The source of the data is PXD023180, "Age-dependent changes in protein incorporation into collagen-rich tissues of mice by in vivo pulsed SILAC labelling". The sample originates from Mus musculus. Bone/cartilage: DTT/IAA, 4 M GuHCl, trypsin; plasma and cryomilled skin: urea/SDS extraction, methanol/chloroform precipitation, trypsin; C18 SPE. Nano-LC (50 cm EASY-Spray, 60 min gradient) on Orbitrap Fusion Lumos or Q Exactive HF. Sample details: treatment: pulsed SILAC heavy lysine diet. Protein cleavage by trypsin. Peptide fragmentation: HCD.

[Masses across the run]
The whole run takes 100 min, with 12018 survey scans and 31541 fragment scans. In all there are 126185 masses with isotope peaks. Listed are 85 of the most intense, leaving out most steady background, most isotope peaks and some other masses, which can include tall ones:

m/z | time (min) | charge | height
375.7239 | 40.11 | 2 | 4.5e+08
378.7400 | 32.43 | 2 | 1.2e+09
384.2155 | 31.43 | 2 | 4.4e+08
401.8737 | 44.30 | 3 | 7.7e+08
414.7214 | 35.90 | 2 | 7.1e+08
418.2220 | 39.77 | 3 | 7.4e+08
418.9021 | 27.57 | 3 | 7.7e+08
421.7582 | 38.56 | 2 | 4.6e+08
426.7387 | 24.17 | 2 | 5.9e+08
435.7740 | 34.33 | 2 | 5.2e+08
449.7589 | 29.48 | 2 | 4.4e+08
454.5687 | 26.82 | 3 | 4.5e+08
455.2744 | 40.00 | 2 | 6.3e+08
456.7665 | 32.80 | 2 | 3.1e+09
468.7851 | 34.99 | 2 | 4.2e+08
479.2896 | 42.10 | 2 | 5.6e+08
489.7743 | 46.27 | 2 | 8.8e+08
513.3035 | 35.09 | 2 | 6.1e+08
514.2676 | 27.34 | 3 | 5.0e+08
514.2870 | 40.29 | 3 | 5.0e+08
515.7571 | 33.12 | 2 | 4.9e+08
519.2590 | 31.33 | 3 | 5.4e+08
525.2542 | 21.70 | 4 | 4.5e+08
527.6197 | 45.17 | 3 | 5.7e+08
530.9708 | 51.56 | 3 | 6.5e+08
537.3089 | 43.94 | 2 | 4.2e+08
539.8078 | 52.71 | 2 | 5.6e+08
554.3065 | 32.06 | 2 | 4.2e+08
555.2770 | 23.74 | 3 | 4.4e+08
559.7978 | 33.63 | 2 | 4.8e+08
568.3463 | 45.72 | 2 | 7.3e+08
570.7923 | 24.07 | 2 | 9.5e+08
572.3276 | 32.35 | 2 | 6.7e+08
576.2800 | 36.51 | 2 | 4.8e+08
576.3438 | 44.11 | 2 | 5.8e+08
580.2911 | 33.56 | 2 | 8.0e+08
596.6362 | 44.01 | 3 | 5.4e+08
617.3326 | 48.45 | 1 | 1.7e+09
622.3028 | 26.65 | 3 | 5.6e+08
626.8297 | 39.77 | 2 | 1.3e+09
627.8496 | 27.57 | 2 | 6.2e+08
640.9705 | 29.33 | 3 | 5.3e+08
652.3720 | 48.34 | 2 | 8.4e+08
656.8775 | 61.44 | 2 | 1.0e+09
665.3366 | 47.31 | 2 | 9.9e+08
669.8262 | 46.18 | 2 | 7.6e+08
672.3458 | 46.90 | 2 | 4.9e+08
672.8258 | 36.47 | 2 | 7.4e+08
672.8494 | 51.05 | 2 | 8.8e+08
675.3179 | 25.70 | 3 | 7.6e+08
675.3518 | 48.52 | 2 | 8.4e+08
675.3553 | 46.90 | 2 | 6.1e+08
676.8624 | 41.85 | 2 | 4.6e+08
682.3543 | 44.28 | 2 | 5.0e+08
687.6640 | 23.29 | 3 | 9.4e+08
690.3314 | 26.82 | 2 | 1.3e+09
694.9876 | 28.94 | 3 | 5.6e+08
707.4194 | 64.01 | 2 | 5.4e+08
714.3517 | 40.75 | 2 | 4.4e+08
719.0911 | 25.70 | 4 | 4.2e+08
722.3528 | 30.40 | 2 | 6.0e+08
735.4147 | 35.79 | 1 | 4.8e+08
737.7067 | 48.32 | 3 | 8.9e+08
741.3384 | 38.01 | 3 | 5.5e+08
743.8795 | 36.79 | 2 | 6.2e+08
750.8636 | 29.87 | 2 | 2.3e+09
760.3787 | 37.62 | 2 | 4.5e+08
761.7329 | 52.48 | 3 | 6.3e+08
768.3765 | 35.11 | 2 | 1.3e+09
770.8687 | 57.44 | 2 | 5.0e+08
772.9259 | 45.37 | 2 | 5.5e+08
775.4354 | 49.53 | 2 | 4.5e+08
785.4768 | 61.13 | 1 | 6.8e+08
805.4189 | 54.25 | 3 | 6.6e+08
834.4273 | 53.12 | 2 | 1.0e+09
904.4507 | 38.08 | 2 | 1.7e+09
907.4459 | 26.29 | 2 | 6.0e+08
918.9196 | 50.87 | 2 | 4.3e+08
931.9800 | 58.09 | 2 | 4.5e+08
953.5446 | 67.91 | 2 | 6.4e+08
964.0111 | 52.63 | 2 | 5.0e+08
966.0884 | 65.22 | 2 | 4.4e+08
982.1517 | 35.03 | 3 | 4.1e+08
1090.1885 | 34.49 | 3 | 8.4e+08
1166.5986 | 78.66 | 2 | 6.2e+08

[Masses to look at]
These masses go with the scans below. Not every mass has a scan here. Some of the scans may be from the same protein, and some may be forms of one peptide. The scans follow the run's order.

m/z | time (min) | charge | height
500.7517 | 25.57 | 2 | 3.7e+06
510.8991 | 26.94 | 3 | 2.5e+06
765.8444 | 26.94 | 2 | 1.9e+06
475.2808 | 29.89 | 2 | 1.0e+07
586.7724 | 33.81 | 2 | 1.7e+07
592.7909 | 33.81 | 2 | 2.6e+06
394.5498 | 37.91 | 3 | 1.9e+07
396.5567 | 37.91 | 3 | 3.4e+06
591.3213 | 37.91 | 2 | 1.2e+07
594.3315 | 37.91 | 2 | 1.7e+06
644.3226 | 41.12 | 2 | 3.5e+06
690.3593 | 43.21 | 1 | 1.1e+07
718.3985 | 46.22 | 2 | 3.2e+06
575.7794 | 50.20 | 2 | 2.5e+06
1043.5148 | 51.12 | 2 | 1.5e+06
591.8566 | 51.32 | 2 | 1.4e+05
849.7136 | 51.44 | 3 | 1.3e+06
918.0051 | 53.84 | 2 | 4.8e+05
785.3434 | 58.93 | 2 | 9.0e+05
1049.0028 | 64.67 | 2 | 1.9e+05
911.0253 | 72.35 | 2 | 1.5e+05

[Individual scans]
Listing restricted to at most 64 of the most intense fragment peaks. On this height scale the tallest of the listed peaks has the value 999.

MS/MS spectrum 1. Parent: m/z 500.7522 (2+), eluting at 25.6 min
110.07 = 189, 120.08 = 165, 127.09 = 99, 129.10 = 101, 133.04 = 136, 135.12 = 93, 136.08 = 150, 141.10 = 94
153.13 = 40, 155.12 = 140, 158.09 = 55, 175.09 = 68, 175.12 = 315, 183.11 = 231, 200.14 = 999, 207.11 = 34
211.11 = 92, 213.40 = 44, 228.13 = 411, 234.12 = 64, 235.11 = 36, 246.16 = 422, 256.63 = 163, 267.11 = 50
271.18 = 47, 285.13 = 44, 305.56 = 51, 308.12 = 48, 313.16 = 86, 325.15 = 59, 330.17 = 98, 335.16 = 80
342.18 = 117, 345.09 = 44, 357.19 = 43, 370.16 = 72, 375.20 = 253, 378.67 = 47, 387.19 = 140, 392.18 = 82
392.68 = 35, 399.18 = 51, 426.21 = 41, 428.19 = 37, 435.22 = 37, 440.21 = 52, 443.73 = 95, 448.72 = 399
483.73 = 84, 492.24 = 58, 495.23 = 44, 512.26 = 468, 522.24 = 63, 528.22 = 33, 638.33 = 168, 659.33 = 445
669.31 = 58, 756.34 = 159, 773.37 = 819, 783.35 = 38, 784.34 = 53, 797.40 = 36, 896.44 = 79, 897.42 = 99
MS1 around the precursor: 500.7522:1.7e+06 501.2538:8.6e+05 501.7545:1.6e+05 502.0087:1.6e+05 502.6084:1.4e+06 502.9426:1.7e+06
Match: NLNFHEAR
Confidence: 99%
From: Hyaluronan and proteoglycan link protein 1 (Hapln1, Q9QUP5)
Fragment ions: imm. H = 110.07, imm. F = 120.08, y1-NH3 = 158.09, y1 = 175.12, a2 = 200.14, b2-NH3 = 211.11, b2 = 228.13, y2 = 246.16, y4²⁺ = 256.63, int(HE) = 267.11, int(FH) = 285.13, b3-NH3 = 325.15, y5²⁺ = 330.17, b3 = 342.18, y3-H2O = 357.19, y3 = 375.20, y6-NH3²⁺ = 378.67, y6²⁺ = 387.19, int(NFH) = 399.18, y7-NH3²⁺ = 435.22, y7²⁺ = 443.73, p-NH3²⁺ = 492.24, y4-NH3 = 495.23, y4 = 512.26, int(NFHE) = 528.22, y5 = 659.33, y6-NH3 = 756.34, y6 = 773.37

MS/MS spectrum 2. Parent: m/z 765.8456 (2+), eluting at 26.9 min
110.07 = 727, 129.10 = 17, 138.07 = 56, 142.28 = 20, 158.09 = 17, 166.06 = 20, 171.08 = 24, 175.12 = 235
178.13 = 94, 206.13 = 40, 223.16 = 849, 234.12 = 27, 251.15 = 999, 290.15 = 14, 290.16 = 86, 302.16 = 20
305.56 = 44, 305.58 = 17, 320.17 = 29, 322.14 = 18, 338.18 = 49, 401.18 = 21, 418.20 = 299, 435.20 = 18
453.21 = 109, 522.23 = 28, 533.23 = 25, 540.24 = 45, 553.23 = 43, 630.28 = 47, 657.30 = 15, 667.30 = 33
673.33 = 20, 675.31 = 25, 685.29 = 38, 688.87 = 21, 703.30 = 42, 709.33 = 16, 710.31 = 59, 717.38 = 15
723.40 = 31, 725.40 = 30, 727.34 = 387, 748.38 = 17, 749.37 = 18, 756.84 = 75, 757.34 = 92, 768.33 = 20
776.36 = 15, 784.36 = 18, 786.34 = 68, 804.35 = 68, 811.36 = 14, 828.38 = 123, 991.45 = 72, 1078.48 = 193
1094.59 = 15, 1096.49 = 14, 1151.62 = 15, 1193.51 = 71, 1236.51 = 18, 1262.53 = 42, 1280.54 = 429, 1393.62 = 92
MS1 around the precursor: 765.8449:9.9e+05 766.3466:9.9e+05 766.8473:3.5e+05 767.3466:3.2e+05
Match: HLSDSYTPPDQDR
Confidence: 99%
From: Hyaluronan and proteoglycan link protein 1 (Hapln1, Q9QUP5)
Fragment ions: imm. H = 110.07, y1-NH3 = 158.09, y1 = 175.12, a2 = 223.16, b2 = 251.15, y2 = 290.15, b3-H2O = 320.17, b3 = 338.18, y3-NH3 = 401.18, y3 = 418.20, b4-H2O = 435.20, b4 = 453.21, b5-H2O = 522.23, y4 = 533.23, b5 = 540.24, int(PPDQD) = 553.23, y5 = 630.28, a6 = 675.31, b6-H2O = 685.29, b6 = 703.30, y6-H2O = 709.33, y6-NH3 = 710.31, y6 = 727.34, p-H2O²⁺ = 756.84, p-H2O²⁺ 13C = 757.34, a7 = 776.36, b7-H2O = 786.34, b7 = 804.35, y7-NH3 = 811.36, y7 = 828.38, y8 = 991.45, y9 = 1078.48, y10 = 1193.51, y11-H2O = 1262.53, y11 = 1280.54, y12 = 1393.62

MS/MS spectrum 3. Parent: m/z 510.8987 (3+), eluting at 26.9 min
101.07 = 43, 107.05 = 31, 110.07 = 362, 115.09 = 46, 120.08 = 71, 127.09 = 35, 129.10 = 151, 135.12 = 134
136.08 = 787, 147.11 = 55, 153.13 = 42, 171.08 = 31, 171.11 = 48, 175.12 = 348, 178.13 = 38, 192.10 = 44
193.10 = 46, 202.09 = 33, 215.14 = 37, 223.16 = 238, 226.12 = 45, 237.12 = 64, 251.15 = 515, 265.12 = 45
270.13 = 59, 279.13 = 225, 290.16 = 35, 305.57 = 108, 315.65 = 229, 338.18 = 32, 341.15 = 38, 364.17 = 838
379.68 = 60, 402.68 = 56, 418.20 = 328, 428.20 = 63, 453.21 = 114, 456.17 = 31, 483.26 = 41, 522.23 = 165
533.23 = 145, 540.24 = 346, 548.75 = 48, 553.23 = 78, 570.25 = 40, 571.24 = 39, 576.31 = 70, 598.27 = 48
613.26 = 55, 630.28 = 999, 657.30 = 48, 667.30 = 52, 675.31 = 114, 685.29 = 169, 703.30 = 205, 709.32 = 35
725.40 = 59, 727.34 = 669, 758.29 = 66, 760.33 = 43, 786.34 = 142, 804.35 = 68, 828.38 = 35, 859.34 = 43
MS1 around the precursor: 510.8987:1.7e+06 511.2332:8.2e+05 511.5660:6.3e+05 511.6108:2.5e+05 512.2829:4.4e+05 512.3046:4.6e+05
Same neutral mass as scan 2, in a different charge state and at about the same time. Shared peaks include that scan's b6, b7, y1, y3, y4, y5, y6 and y7.
Match: HLSDSYTPPDQDR
Confidence: 99%
From: Hyaluronan and proteoglycan link protein 1 (Hapln1, Q9QUP5)
Fragment ions: imm. Q = 101.07, imm. H = 110.07, imm. Y = 136.08, y1 = 175.12, a2 = 223.16, int(YT-CO) = 237.12, b2 = 251.15, int(YT) = 265.12, y5²⁺ = 315.65, b3 = 338.18, int(PDQ) = 341.15, y6²⁺ = 364.17, b7²⁺ = 402.68, y3 = 418.20, b4 = 453.21, int(PDQD) = 456.17, b5-H2O = 522.23, y4 = 533.23, b5 = 540.24, int(PPDQD) = 553.23, y5-NH3 = 613.26, y5 = 630.28, a6 = 675.31, b6-H2O = 685.29, b6 = 703.30, y6-H2O = 709.32, y6 = 727.34, b7-H2O = 786.34, b7 = 804.35, y7 = 828.38

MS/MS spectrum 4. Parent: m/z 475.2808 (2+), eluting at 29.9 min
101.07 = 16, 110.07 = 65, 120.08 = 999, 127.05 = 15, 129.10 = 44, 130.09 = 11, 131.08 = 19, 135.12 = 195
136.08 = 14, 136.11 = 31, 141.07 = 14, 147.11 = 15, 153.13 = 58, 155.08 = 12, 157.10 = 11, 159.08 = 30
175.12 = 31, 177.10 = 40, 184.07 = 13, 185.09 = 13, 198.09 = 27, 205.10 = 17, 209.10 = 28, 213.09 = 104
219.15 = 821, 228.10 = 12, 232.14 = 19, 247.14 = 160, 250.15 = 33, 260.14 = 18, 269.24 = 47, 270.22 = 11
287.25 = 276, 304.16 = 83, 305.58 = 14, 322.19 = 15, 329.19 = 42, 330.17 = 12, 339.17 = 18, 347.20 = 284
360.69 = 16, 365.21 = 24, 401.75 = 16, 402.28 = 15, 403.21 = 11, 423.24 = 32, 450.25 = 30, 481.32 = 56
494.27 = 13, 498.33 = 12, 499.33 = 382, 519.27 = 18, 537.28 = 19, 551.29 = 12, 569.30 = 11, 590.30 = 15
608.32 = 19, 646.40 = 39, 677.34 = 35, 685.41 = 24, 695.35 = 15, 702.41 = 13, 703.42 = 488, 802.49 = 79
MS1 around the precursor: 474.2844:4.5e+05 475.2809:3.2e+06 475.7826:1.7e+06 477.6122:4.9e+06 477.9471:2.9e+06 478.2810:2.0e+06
Match: FVGFPDK[Label:13C(6)]K[Label:13C(6)]
Confidence: 99%
From: Hyaluronan and proteoglycan link protein 1 (Hapln1, Q9QUP5)
Fragment ions: imm. F = 120.08, int(VG-CO) = 129.10, y1-H2O = 135.12, y1-NH3 = 136.11, y1 = 153.13, int(VG) = 157.10, int(GF-CO) = 177.10, int(PD-CO) = 185.09, int(GF) = 205.10, int(PD) = 213.09, a2 = 219.15, b2 = 247.14, int(DK[Label:13C(6)]) = 250.15, y2-H2O = 269.24, y2-NH3 = 270.22, y2 = 287.25, b3 = 304.16, int(PDK[Label:13C(6)]) = 347.20, y7²⁺ = 401.75, y3 = 402.28, y4-H2O = 481.32, int(FPDK[Label:13C(6)]) = 494.27, y4 = 499.33, y5 = 646.40, y6-H2O = 685.41, y6 = 703.42, y7 = 802.49

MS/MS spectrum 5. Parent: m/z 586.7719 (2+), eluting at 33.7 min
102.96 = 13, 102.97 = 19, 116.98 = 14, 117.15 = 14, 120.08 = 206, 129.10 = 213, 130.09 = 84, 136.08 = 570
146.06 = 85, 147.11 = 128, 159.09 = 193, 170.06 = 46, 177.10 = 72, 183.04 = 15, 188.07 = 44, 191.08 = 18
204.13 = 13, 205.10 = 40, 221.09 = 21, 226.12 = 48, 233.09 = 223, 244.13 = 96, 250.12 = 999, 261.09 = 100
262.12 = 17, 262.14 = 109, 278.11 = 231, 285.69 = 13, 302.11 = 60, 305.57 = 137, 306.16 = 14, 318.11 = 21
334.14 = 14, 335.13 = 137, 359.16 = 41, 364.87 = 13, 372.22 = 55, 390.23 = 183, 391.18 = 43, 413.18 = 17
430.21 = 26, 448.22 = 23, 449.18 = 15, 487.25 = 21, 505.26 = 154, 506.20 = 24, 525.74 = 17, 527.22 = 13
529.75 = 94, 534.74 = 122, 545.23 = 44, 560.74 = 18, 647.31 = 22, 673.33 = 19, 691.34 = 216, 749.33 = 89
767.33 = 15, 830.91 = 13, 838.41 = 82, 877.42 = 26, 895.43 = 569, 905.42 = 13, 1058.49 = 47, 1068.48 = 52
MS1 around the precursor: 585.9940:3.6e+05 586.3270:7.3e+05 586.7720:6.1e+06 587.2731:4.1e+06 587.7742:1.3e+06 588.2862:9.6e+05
Match: NYGFWDKDK
Confidence: 99%
From: Hyaluronan and proteoglycan link protein 1 (Hapln1, Q9QUP5)
Fragment ions: imm. F = 120.08, y1-H2O = 129.10, y1-NH3 = 130.09, imm. Y = 136.08, y1 = 147.11, imm. W = 159.09, int(GF-CO) = 177.10, int(GF) = 205.10, int(YG) = 221.09, y2-H2O = 244.13, a2 = 250.12, b2-NH3 = 261.09, y2 = 262.14, b2 = 278.11, int(WD) = 302.11, b3-NH3 = 318.11, b3 = 335.13, int(DKD) = 359.16, y3-H2O = 372.22, y3 = 390.23, int(GFW) = 391.18, int(WDK) = 430.21, y7²⁺ = 448.22, int(FWD) = 449.18, y4-H2O = 487.25, y4 = 505.26, int(GFWD) = 506.20, y8²⁺ = 529.75, int(WDKD) = 545.23, y5-H2O = 673.33, y5 = 691.34, y6 = 838.41, y7-H2O = 877.42, y7 = 895.43, y8 = 1058.49

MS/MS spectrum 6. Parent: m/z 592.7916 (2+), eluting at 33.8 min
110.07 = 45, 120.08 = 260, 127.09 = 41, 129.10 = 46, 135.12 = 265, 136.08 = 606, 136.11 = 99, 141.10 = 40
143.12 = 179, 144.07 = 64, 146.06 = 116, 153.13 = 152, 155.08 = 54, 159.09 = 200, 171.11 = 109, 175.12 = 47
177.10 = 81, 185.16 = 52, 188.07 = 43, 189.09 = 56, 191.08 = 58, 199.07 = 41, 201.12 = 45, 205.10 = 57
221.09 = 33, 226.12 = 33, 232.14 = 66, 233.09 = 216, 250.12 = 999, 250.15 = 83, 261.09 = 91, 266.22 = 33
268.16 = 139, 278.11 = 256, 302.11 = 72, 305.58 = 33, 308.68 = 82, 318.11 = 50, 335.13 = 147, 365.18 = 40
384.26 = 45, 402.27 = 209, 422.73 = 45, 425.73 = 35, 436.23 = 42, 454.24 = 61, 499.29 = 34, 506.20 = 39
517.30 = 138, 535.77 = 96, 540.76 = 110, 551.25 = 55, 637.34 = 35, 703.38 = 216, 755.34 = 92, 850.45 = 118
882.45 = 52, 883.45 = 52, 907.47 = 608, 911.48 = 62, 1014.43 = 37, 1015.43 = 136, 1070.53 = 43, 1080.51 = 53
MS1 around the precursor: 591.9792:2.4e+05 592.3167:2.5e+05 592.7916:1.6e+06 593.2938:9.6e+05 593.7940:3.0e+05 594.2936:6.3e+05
Against scan 5, this peptide measures about 12.04 Da heavier. Recurring here: that scan's b2 and b3. Shifted by that mass: that scan's y3 to 402.27, y4 to 517.30, y5 to 703.38, y6 to 850.45, y7 to 907.47.
Match: NYGFWDK[Label:13C(6)]DK[Label:13C(6)]
Confidence: 99%
From: Hyaluronan and proteoglycan link protein 1 (Hapln1, Q9QUP5)
Fragment ions: imm. F = 120.08, y1-H2O = 135.12, imm. Y = 136.08, y1-NH3 = 136.11, y1 = 153.13, imm. W = 159.09, int(GF-CO) = 177.10, int(GF) = 205.10, int(YG) = 221.09, a2 = 250.12, y2-H2O = 250.15, b2-NH3 = 261.09, y2 = 268.16, b2 = 278.11, int(WD) = 302.11, b3-NH3 = 318.11, b3 = 335.13, int(DK[Label:13C(6)]D) = 365.18, y3-H2O = 384.26, y3 = 402.27, y6²⁺ = 425.73, int(WDK[Label:13C(6)]) = 436.23, y7²⁺ = 454.24, y4-H2O = 499.29, int(GFWD) = 506.20, y4 = 517.30, y8²⁺ = 535.77, int(WDK[Label:13C(6)]D) = 551.25, y5 = 703.38, y6 = 850.45, y7 = 907.47, b8-NH3 = 1015.43, y8 = 1070.53

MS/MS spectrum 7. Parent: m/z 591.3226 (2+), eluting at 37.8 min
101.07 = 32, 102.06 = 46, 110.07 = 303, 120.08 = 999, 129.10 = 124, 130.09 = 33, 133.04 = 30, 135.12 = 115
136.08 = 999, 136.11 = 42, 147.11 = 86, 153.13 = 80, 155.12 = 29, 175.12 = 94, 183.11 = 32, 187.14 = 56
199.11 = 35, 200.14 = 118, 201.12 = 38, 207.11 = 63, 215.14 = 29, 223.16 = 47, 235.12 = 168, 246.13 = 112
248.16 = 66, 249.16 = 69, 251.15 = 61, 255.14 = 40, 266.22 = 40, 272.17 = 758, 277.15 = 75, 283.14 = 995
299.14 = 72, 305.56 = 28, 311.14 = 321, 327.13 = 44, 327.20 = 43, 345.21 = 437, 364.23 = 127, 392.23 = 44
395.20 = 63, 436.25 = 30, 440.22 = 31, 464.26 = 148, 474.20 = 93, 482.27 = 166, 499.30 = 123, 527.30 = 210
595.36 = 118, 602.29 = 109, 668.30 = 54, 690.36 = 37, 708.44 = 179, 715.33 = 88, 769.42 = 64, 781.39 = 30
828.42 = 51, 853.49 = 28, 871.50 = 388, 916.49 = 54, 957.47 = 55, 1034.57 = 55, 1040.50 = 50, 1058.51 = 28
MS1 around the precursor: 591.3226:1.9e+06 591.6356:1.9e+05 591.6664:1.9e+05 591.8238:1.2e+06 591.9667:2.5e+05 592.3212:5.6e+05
Match: FYYLIHPTK
Confidence: 99%
From: Hyaluronan and proteoglycan link protein 1 (Hapln1, Q9QUP5)
Fragment ions: imm. H = 110.07, imm. F = 120.08, y1-H2O = 129.10, y1-NH3 = 130.09, imm. Y = 136.08, y1 = 147.11, int(PT) = 199.11, int(IH-CO) = 223.16, int(HP) = 235.12, y2 = 248.16, int(YL-CO) = 249.16, int(IH) = 251.15, int(YL) = 277.15, a2 = 283.14, int(YY-CO) = 299.14, b2 = 311.14, int(YY) = 327.13, y3-H2O = 327.20, y3 = 345.21, int(LIH) = 364.23, y7²⁺ = 436.25, int(YYL) = 440.22, y4-H2O = 464.26, b3 = 474.20, y4 = 482.27, int(YLIH) = 527.30, y5 = 595.36, y6 = 708.44, y7-H2O = 853.49, y7 = 871.50, y8 = 1034.57

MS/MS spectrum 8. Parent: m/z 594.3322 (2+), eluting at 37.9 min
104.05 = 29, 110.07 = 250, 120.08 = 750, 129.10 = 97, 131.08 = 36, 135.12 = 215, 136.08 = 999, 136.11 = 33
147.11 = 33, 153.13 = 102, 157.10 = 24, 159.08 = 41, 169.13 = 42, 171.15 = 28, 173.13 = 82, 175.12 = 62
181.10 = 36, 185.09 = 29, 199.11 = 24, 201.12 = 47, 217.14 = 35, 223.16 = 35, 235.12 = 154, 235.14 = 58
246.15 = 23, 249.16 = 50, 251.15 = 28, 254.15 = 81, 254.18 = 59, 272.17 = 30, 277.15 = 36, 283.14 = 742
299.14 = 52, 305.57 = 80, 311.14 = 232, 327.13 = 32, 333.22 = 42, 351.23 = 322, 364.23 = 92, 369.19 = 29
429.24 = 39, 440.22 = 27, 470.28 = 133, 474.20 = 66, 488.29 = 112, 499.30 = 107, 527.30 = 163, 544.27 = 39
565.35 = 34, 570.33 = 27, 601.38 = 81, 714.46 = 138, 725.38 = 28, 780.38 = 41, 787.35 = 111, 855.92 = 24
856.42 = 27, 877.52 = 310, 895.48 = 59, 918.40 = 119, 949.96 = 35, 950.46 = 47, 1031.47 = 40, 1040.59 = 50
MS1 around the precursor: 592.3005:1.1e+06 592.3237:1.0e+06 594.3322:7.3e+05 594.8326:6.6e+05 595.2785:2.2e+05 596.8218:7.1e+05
Relative to scan 7, this peptide measures about 6.02 Da heavier. Recurring here: that scan's b2 and b3. Shifted by that mass: that scan's y1 to 153.13, y2 to 254.18, y3 to 351.23, y4 to 488.29, y5 to 601.38.
Match: FYYLIHPTK[Label:13C(6)]
Confidence: 99%
From: Hyaluronan and proteoglycan link protein 1 (Hapln1, Q9QUP5)
Fragment ions: imm. H = 110.07, imm. F = 120.08, y1-H2O = 135.12, imm. Y = 136.08, y1-NH3 = 136.11, y1 = 153.13, int(PT-H2O) = 181.10, int(PT) = 199.11, int(IH-CO) = 223.16, int(HP) = 235.12, int(YL-CO) = 249.16, int(IH) = 251.15, y2 = 254.18, int(YL) = 277.15, a2 = 283.14, int(YY-CO) = 299.14, b2 = 311.14, int(YY) = 327.13, y3-H2O = 333.22, y3 = 351.23, int(LIH) = 364.23, int(YYL) = 440.22, y4-H2O = 470.28, b3 = 474.20, y4 = 488.29, int(YLIH) = 527.30, y5 = 601.38, y6 = 714.46, y7 = 877.52, y8 = 1040.59

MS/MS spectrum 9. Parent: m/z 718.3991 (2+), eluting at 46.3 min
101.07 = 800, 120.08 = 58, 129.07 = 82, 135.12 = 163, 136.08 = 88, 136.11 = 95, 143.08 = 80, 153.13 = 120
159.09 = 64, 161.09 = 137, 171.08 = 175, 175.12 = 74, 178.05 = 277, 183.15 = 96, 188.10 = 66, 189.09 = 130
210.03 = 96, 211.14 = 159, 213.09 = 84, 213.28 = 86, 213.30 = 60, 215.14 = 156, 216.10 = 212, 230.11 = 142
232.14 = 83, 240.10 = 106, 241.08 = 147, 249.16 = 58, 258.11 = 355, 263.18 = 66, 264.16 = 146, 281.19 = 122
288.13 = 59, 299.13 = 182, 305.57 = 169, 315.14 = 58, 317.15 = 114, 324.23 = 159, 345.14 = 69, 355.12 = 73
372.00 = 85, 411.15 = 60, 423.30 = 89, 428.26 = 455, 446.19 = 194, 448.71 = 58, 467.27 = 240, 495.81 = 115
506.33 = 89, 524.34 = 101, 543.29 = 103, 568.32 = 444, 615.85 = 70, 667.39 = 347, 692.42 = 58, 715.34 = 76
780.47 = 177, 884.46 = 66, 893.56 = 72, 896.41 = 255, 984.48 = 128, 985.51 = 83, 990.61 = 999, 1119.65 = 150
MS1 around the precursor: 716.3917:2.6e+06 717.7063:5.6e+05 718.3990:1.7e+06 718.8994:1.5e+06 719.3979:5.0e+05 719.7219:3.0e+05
Match: TSQEPLIVTWQK[Label:13C(6)]
Confidence: 99%
From: OX-2 membrane glycoprotein (Cd200, O54901)
Fragment ions: imm. Q = 101.07, y1-H2O = 135.12, y1-NH3 = 136.11, y1 = 153.13, imm. W = 159.09, a2 = 161.09, b2-H2O = 171.08, int(PL-CO) = 183.15, int(SQ-CO) = 188.10, b2 = 189.09, int(PL) = 211.14, int(SQ) = 216.10, int(QE-CO) = 230.11, int(QE-H2O) = 240.10, int(QE) = 258.11, y2-H2O = 263.18, y2-NH3 = 264.16, y2 = 281.19, int(TW) = 288.13, b3-H2O = 299.13, int(WQ) = 315.14, b3 = 317.15, int(PLI) = 324.23, int(SQE) = 345.14, int(PLIV) = 423.30, b4 = 446.19, y3 = 467.27, y8²⁺ = 495.81, int(PLIVT) = 524.34, y4 = 568.32, y5 = 667.39, y6 = 780.47, y7 = 893.56, y8 = 990.61, y9 = 1119.65

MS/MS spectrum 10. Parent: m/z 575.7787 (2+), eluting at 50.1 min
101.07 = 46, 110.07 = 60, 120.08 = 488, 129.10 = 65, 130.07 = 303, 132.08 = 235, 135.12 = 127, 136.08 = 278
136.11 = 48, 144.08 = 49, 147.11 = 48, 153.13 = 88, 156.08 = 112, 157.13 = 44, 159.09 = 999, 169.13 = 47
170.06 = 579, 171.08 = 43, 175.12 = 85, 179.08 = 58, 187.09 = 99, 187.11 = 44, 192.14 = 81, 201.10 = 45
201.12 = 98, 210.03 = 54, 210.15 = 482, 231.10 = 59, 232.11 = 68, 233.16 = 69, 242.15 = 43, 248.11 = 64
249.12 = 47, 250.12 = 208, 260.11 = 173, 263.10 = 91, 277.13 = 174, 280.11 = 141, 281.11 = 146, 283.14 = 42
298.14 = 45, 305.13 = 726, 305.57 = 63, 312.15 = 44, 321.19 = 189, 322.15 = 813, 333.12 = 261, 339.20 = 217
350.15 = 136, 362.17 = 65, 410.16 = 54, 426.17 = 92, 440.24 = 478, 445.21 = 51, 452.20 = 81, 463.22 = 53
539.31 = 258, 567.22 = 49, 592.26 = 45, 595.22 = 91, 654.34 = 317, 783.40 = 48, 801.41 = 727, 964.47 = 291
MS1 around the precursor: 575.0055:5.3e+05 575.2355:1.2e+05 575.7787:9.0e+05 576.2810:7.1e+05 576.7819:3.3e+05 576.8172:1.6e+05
Match: WYFDVTEGK[Label:13C(6)]
Confidence: 99%
From: Amyloid-beta precursor protein (App, P12023)
Fragment ions: imm. F = 120.08, y1-H2O = 135.12, imm. Y = 136.08, y1-NH3 = 136.11, y1 = 153.13, imm. W = 159.09, y2-H2O = 192.14, int(VT) = 201.12, y2 = 210.15, int(TE) = 231.10, int(FD) = 263.10, y3-H2O = 321.19, a2 = 322.15, y3 = 339.20, b2 = 350.15, int(FDV) = 362.17, int(YFD) = 426.17, y4 = 440.24, int(FDVT) = 463.22, y5 = 539.31, y6 = 654.34, y7-H2O = 783.40, y7 = 801.41, y8 = 964.47

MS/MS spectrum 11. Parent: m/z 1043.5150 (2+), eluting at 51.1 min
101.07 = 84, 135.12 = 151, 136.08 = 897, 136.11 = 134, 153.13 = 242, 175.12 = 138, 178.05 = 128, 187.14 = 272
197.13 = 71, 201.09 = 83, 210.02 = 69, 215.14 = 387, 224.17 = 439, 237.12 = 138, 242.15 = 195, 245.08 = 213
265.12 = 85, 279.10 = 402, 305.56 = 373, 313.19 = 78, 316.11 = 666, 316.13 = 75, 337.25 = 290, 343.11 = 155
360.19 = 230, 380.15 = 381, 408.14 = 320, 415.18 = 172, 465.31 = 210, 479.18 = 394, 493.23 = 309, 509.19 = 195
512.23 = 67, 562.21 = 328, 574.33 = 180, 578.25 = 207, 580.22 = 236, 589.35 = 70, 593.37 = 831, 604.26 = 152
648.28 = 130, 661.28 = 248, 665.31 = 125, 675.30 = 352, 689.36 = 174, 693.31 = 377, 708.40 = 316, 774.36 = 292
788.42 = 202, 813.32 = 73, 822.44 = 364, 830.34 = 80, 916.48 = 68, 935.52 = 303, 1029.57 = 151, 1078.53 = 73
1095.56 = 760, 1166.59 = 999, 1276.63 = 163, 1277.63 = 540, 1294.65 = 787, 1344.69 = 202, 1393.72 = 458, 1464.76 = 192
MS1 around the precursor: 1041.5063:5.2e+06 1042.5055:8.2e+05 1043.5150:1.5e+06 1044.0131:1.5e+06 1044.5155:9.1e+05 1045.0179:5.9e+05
Match: LTYDEAVQAC[Carbamidomethyl]LNDGAQIAK[Label:13C(6)]
Confidence: 99%
From: Hyaluronan and proteoglycan link protein 1 (Hapln1, Q9QUP5)
Fragment ions: imm. Q = 101.07, y1-H2O = 135.12, imm. Y = 136.08, y1-NH3 = 136.11, y1 = 153.13, a2 = 187.14, b2-H2O = 197.13, int(EA) = 201.09, b2 = 215.14, y2 = 224.17, int(TY-CO) = 237.12, int(QI) = 242.15, int(DE) = 245.08, int(TY) = 265.12, int(YD) = 279.10, int(AQI) = 313.19, int(DEA) = 316.11, y3 = 337.25, b3-H2O = 360.19, int(TYD) = 380.15, int(YDE) = 408.14, int(DEAV) = 415.18, y4 = 465.31, int(YDEA) = 479.18, b4 = 493.23, int(TYDE) = 509.19, y6 = 593.37, b5-H2O = 604.26, a6 = 665.31, b6-H2O = 675.30, b6 = 693.31, y7 = 708.40, b7-H2O = 774.36, y8 = 822.44, y9 = 935.52, y10-NH3 = 1078.53, y10 = 1095.56, y11 = 1166.59, y12-H2O = 1276.63, y12-NH3 = 1277.63, y12 = 1294.65, y13 = 1393.72, y14 = 1464.76

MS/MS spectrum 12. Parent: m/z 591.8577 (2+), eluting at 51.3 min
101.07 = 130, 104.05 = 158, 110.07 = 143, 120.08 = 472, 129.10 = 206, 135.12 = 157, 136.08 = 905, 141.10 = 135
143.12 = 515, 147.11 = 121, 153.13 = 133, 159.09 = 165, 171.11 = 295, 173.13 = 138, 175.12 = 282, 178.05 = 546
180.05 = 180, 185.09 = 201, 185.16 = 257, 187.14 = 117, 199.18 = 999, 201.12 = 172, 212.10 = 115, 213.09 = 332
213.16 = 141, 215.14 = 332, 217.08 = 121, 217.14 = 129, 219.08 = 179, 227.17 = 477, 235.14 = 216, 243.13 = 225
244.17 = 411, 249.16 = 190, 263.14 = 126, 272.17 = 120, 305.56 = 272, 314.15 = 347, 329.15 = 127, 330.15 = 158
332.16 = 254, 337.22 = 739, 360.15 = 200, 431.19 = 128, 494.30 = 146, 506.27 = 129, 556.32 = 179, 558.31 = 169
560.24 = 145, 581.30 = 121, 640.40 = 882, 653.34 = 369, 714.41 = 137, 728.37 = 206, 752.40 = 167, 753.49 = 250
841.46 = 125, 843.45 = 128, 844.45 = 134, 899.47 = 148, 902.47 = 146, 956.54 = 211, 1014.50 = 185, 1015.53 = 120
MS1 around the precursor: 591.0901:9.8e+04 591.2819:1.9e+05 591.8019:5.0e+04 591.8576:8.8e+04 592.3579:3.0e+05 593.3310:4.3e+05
Match: LLLETYLPSK[Label:13C(6)]
Confidence: 90%
From: Nucleolar protein 56 (Nop56, Q9D6Z1)
Fragment ions: y1-H2O = 135.12, imm. Y = 136.08, y1 = 153.13, a2 = 199.18, b2 = 227.17, y3 = 337.22, y6 = 714.41, y7 = 843.45, y7 13C = 844.45, y8 = 956.54

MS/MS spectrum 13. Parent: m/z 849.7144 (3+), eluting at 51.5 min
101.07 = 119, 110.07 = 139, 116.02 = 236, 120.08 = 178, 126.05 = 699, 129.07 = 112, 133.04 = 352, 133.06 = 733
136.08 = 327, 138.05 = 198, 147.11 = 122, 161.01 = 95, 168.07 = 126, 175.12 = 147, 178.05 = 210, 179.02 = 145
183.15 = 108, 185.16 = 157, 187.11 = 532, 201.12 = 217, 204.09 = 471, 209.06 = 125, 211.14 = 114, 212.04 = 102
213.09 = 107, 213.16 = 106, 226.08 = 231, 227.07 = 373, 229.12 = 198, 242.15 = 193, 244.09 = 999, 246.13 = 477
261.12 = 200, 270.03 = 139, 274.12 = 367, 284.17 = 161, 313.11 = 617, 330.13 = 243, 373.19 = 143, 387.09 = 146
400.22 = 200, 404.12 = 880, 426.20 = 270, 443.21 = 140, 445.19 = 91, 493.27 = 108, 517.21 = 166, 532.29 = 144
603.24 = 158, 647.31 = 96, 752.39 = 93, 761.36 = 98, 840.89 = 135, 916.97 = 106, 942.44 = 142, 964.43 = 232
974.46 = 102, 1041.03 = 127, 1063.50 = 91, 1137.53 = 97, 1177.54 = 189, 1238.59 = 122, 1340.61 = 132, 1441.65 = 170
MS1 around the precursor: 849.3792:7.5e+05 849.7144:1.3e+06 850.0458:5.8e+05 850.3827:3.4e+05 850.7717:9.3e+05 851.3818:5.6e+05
Match: no confident match

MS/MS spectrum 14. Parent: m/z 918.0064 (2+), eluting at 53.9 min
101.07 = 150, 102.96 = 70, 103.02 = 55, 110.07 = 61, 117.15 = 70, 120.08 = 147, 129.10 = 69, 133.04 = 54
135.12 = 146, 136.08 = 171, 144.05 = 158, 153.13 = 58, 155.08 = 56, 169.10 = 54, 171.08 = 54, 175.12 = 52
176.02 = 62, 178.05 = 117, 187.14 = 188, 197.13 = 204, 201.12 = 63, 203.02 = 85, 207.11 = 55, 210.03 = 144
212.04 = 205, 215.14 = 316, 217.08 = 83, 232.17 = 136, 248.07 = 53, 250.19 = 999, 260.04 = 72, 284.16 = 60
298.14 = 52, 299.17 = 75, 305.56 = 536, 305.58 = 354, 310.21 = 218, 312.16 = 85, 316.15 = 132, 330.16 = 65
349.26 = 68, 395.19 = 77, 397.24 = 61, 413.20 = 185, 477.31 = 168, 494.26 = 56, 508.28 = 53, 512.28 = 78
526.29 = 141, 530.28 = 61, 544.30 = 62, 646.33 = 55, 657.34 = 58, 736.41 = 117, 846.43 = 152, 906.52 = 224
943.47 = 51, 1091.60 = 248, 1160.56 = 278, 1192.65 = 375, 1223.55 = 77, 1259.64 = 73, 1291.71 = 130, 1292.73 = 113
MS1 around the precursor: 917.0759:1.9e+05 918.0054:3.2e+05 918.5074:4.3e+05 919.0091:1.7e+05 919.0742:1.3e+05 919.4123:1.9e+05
Match: LTLSEVTGQGLC[Carbamidomethyl]VGAVPK[Label:13C(6)]
Confidence: 99%
From: Envelope polyprotein (env, A0A345IT93)
Fragment ions: imm. Q = 101.07, imm. C(cam) = 133.04, y1-H2O = 135.12, y1 = 153.13, a2 = 187.14, b2-H2O = 197.13, int(LS) = 201.12, b2 = 215.14, int(SE) = 217.08, y2-H2O = 232.17, y2 = 250.19, int(SEV-H2O) = 298.14, int(QGL) = 299.17, b3-H2O = 310.21, int(LSE-H2O) = 312.16, int(SEV) = 316.15, int(LSE) = 330.16, y3 = 349.26, b4-H2O = 397.24, y5 = 477.31, b5-H2O = 526.29, b5 = 544.30, y7 = 736.41, y9 = 906.52, y11 = 1091.60, y12 = 1192.65, b12 = 1259.64, y13 = 1291.71, y13 13C = 1292.73

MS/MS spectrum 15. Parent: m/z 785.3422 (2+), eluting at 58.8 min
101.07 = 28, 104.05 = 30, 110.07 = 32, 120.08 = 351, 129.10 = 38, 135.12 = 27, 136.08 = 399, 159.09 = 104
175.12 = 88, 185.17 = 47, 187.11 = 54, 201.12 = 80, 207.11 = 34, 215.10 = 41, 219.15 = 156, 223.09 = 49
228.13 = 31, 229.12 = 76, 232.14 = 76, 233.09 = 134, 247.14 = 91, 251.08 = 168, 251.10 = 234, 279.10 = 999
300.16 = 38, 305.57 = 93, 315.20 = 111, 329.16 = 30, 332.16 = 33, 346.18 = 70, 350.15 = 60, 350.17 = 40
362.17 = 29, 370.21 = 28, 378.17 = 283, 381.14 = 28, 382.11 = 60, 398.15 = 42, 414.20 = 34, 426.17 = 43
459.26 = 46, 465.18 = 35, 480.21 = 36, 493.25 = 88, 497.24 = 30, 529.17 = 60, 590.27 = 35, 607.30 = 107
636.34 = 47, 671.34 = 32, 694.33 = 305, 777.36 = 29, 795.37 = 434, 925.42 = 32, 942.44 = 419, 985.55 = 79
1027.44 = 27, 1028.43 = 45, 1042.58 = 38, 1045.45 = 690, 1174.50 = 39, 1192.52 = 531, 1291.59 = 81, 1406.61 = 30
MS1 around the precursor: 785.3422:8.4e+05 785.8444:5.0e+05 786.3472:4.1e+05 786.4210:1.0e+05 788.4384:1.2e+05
Match: YDVFCFTSNFNGR
Confidence: 99%
From: Hyaluronan and proteoglycan link protein 1 (Hapln1, Q9QUP5)
Fragment ions: imm. F = 120.08, imm. Y = 136.08, y1 = 175.12, int(DV-CO) = 187.11, int(DV) = 215.10, int(VF-CO) = 219.15, int(FC-CO) = 223.09, y2 = 232.14, int(VF) = 247.14, int(FC) = 251.08, a2 = 251.10, b2 = 279.10, y3-NH3 = 329.16, y3 = 346.18, int(VFC) = 350.15, a3 = 350.17, int(DVF) = 362.17, b3 = 378.17, int(FCF) = 398.15, int(DVFC) = 465.18, y4 = 493.25, y5-NH3 = 590.27, y5 = 607.30, y6 = 694.33, y7-H2O = 777.36, y7 = 795.37, y8-NH3 = 925.42, y8 = 942.44, y9-H2O = 1027.44, y9-NH3 = 1028.43, y9 = 1045.45, y10-H2O = 1174.50, y10 = 1192.52, y11 = 1291.59, y12 = 1406.61

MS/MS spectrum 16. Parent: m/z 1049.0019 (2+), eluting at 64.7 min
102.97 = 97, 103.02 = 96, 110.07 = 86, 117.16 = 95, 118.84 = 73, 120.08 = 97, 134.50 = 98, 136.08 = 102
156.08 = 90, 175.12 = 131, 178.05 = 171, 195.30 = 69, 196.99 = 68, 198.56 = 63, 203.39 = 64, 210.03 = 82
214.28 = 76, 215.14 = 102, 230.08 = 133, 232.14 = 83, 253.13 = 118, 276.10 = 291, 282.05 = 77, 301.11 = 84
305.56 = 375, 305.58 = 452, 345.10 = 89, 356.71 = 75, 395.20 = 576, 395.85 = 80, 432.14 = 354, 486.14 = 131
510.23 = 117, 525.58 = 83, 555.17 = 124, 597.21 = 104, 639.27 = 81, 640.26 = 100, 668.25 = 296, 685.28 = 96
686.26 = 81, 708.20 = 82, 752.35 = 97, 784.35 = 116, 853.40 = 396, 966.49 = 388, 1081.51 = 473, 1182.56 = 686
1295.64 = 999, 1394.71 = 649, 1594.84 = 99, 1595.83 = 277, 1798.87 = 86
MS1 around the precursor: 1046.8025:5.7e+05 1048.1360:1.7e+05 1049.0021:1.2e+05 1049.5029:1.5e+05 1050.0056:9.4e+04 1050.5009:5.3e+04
Match: SDNDASLVITDLTLEDYGR
Confidence: 99%
From: Hyaluronan and proteoglycan link protein 1 (Hapln1, Q9QUP5)
Fragment ions: imm. Y = 136.08, y1 = 175.12, int(IT) = 215.14, int(DN) = 230.08, y2 = 232.14, int(NDA) = 301.11, int(DND) = 345.10, y3 = 395.20, b4 = 432.14, b5-NH3 = 486.14, y4 = 510.23, y5 = 639.27, b7-H2O = 685.28, b7-NH3 = 686.26, y6 = 752.35, b8-H2O = 784.35, y7 = 853.40, y8 = 966.49, y9 = 1081.51, y10 = 1182.56, y11 = 1295.64, y12 = 1394.71, y14 = 1594.84

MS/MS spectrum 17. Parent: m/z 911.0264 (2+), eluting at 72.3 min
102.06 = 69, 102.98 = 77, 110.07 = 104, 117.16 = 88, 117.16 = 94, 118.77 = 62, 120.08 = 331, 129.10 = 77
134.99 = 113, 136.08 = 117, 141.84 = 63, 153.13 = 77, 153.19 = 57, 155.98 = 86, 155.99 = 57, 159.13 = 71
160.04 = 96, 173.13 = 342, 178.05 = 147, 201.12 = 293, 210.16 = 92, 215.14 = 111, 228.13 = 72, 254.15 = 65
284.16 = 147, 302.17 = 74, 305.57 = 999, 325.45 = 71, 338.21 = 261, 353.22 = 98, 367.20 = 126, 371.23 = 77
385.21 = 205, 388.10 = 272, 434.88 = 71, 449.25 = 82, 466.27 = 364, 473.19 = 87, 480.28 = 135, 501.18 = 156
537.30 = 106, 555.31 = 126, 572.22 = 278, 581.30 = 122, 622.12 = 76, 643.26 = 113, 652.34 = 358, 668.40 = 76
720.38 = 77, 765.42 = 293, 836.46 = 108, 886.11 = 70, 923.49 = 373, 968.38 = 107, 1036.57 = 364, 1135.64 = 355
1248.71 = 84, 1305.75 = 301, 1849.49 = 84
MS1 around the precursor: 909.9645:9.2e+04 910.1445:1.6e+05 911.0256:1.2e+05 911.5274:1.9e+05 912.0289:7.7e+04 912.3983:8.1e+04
Match: SLTTLGLVISALADQGAGK[Label:13C(6)]
Confidence: 99%
From: Kinesin family member 13B (Kif13b, A0A286YCV9)
Fragment ions: y1 = 153.13, a2 = 173.13, b2 = 201.12, y2 = 210.16, int(LT) = 215.14, b3-H2O = 284.16, b3 = 302.17, y4 = 338.21, int(VISA) = 371.23, b4-H2O = 385.21, y5-NH3 = 449.25, y5 = 466.27, b6-H2O = 555.31, y6 = 581.30, y7 = 652.34, b7-H2O = 668.40, y8 = 765.42, y9 = 836.46, y10 = 923.49, y11 = 1036.57, y12 = 1135.64, y13 = 1248.71, y14 = 1305.75

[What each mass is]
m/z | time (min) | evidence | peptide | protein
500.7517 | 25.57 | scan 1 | NLNFHEAR | Hapln1
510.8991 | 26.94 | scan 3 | HLSDSYTPPDQDR | Hapln1
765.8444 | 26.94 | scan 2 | HLSDSYTPPDQDR | Hapln1
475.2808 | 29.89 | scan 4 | FVGFPDK[Label:13C(6)]K[Label:13C(6)] | Hapln1
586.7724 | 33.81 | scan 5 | NYGFWDKDK | Hapln1
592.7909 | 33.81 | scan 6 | NYGFWDK[Label:13C(6)]DK[Label:13C(6)] | Hapln1
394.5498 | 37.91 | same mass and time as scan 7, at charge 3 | FYYLIHPTK | Hapln1
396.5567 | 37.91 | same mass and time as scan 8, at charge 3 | FYYLIHPTK[Label:13C(6)] | Hapln1
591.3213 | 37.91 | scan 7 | FYYLIHPTK | Hapln1
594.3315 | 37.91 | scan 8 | FYYLIHPTK[Label:13C(6)] | Hapln1
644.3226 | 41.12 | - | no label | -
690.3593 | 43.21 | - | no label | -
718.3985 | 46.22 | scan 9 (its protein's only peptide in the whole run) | TSQEPLIVTWQK[Label:13C(6)] | Cd200 (rests on one peptide)
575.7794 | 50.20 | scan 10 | WYFDVTEGK[Label:13C(6)] | App
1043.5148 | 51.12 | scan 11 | LTYDEAVQAC[Carbamidomethyl]LNDGAQIAK[Label:13C(6)] | Hapln1
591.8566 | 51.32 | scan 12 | LLLETYLPSK[Label:13C(6)] | Nop56
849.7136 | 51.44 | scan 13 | no label | -
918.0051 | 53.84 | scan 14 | LTLSEVTGQGLC[Carbamidomethyl]VGAVPK[Label:13C(6)] | env
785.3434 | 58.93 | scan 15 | YDVFCFTSNFNGR | Hapln1
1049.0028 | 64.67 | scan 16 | SDNDASLVITDLTLEDYGR | Hapln1
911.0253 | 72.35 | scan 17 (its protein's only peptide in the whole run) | SLTTLGLVISALADQGAGK[Label:13C(6)] | Kif13b (rests on one peptide)

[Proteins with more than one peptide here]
- Scans 1, 2, 3, 4, 5, 6, 7, 8, 11, 15 and 16: 8 peptides of Hyaluronan and proteoglycan link protein 1 (Hapln1, Q9QUP5). These scans cover residues 18-30, 120-138, 173-180, 239-247, 250-290 and 336-343 of its 356 residues.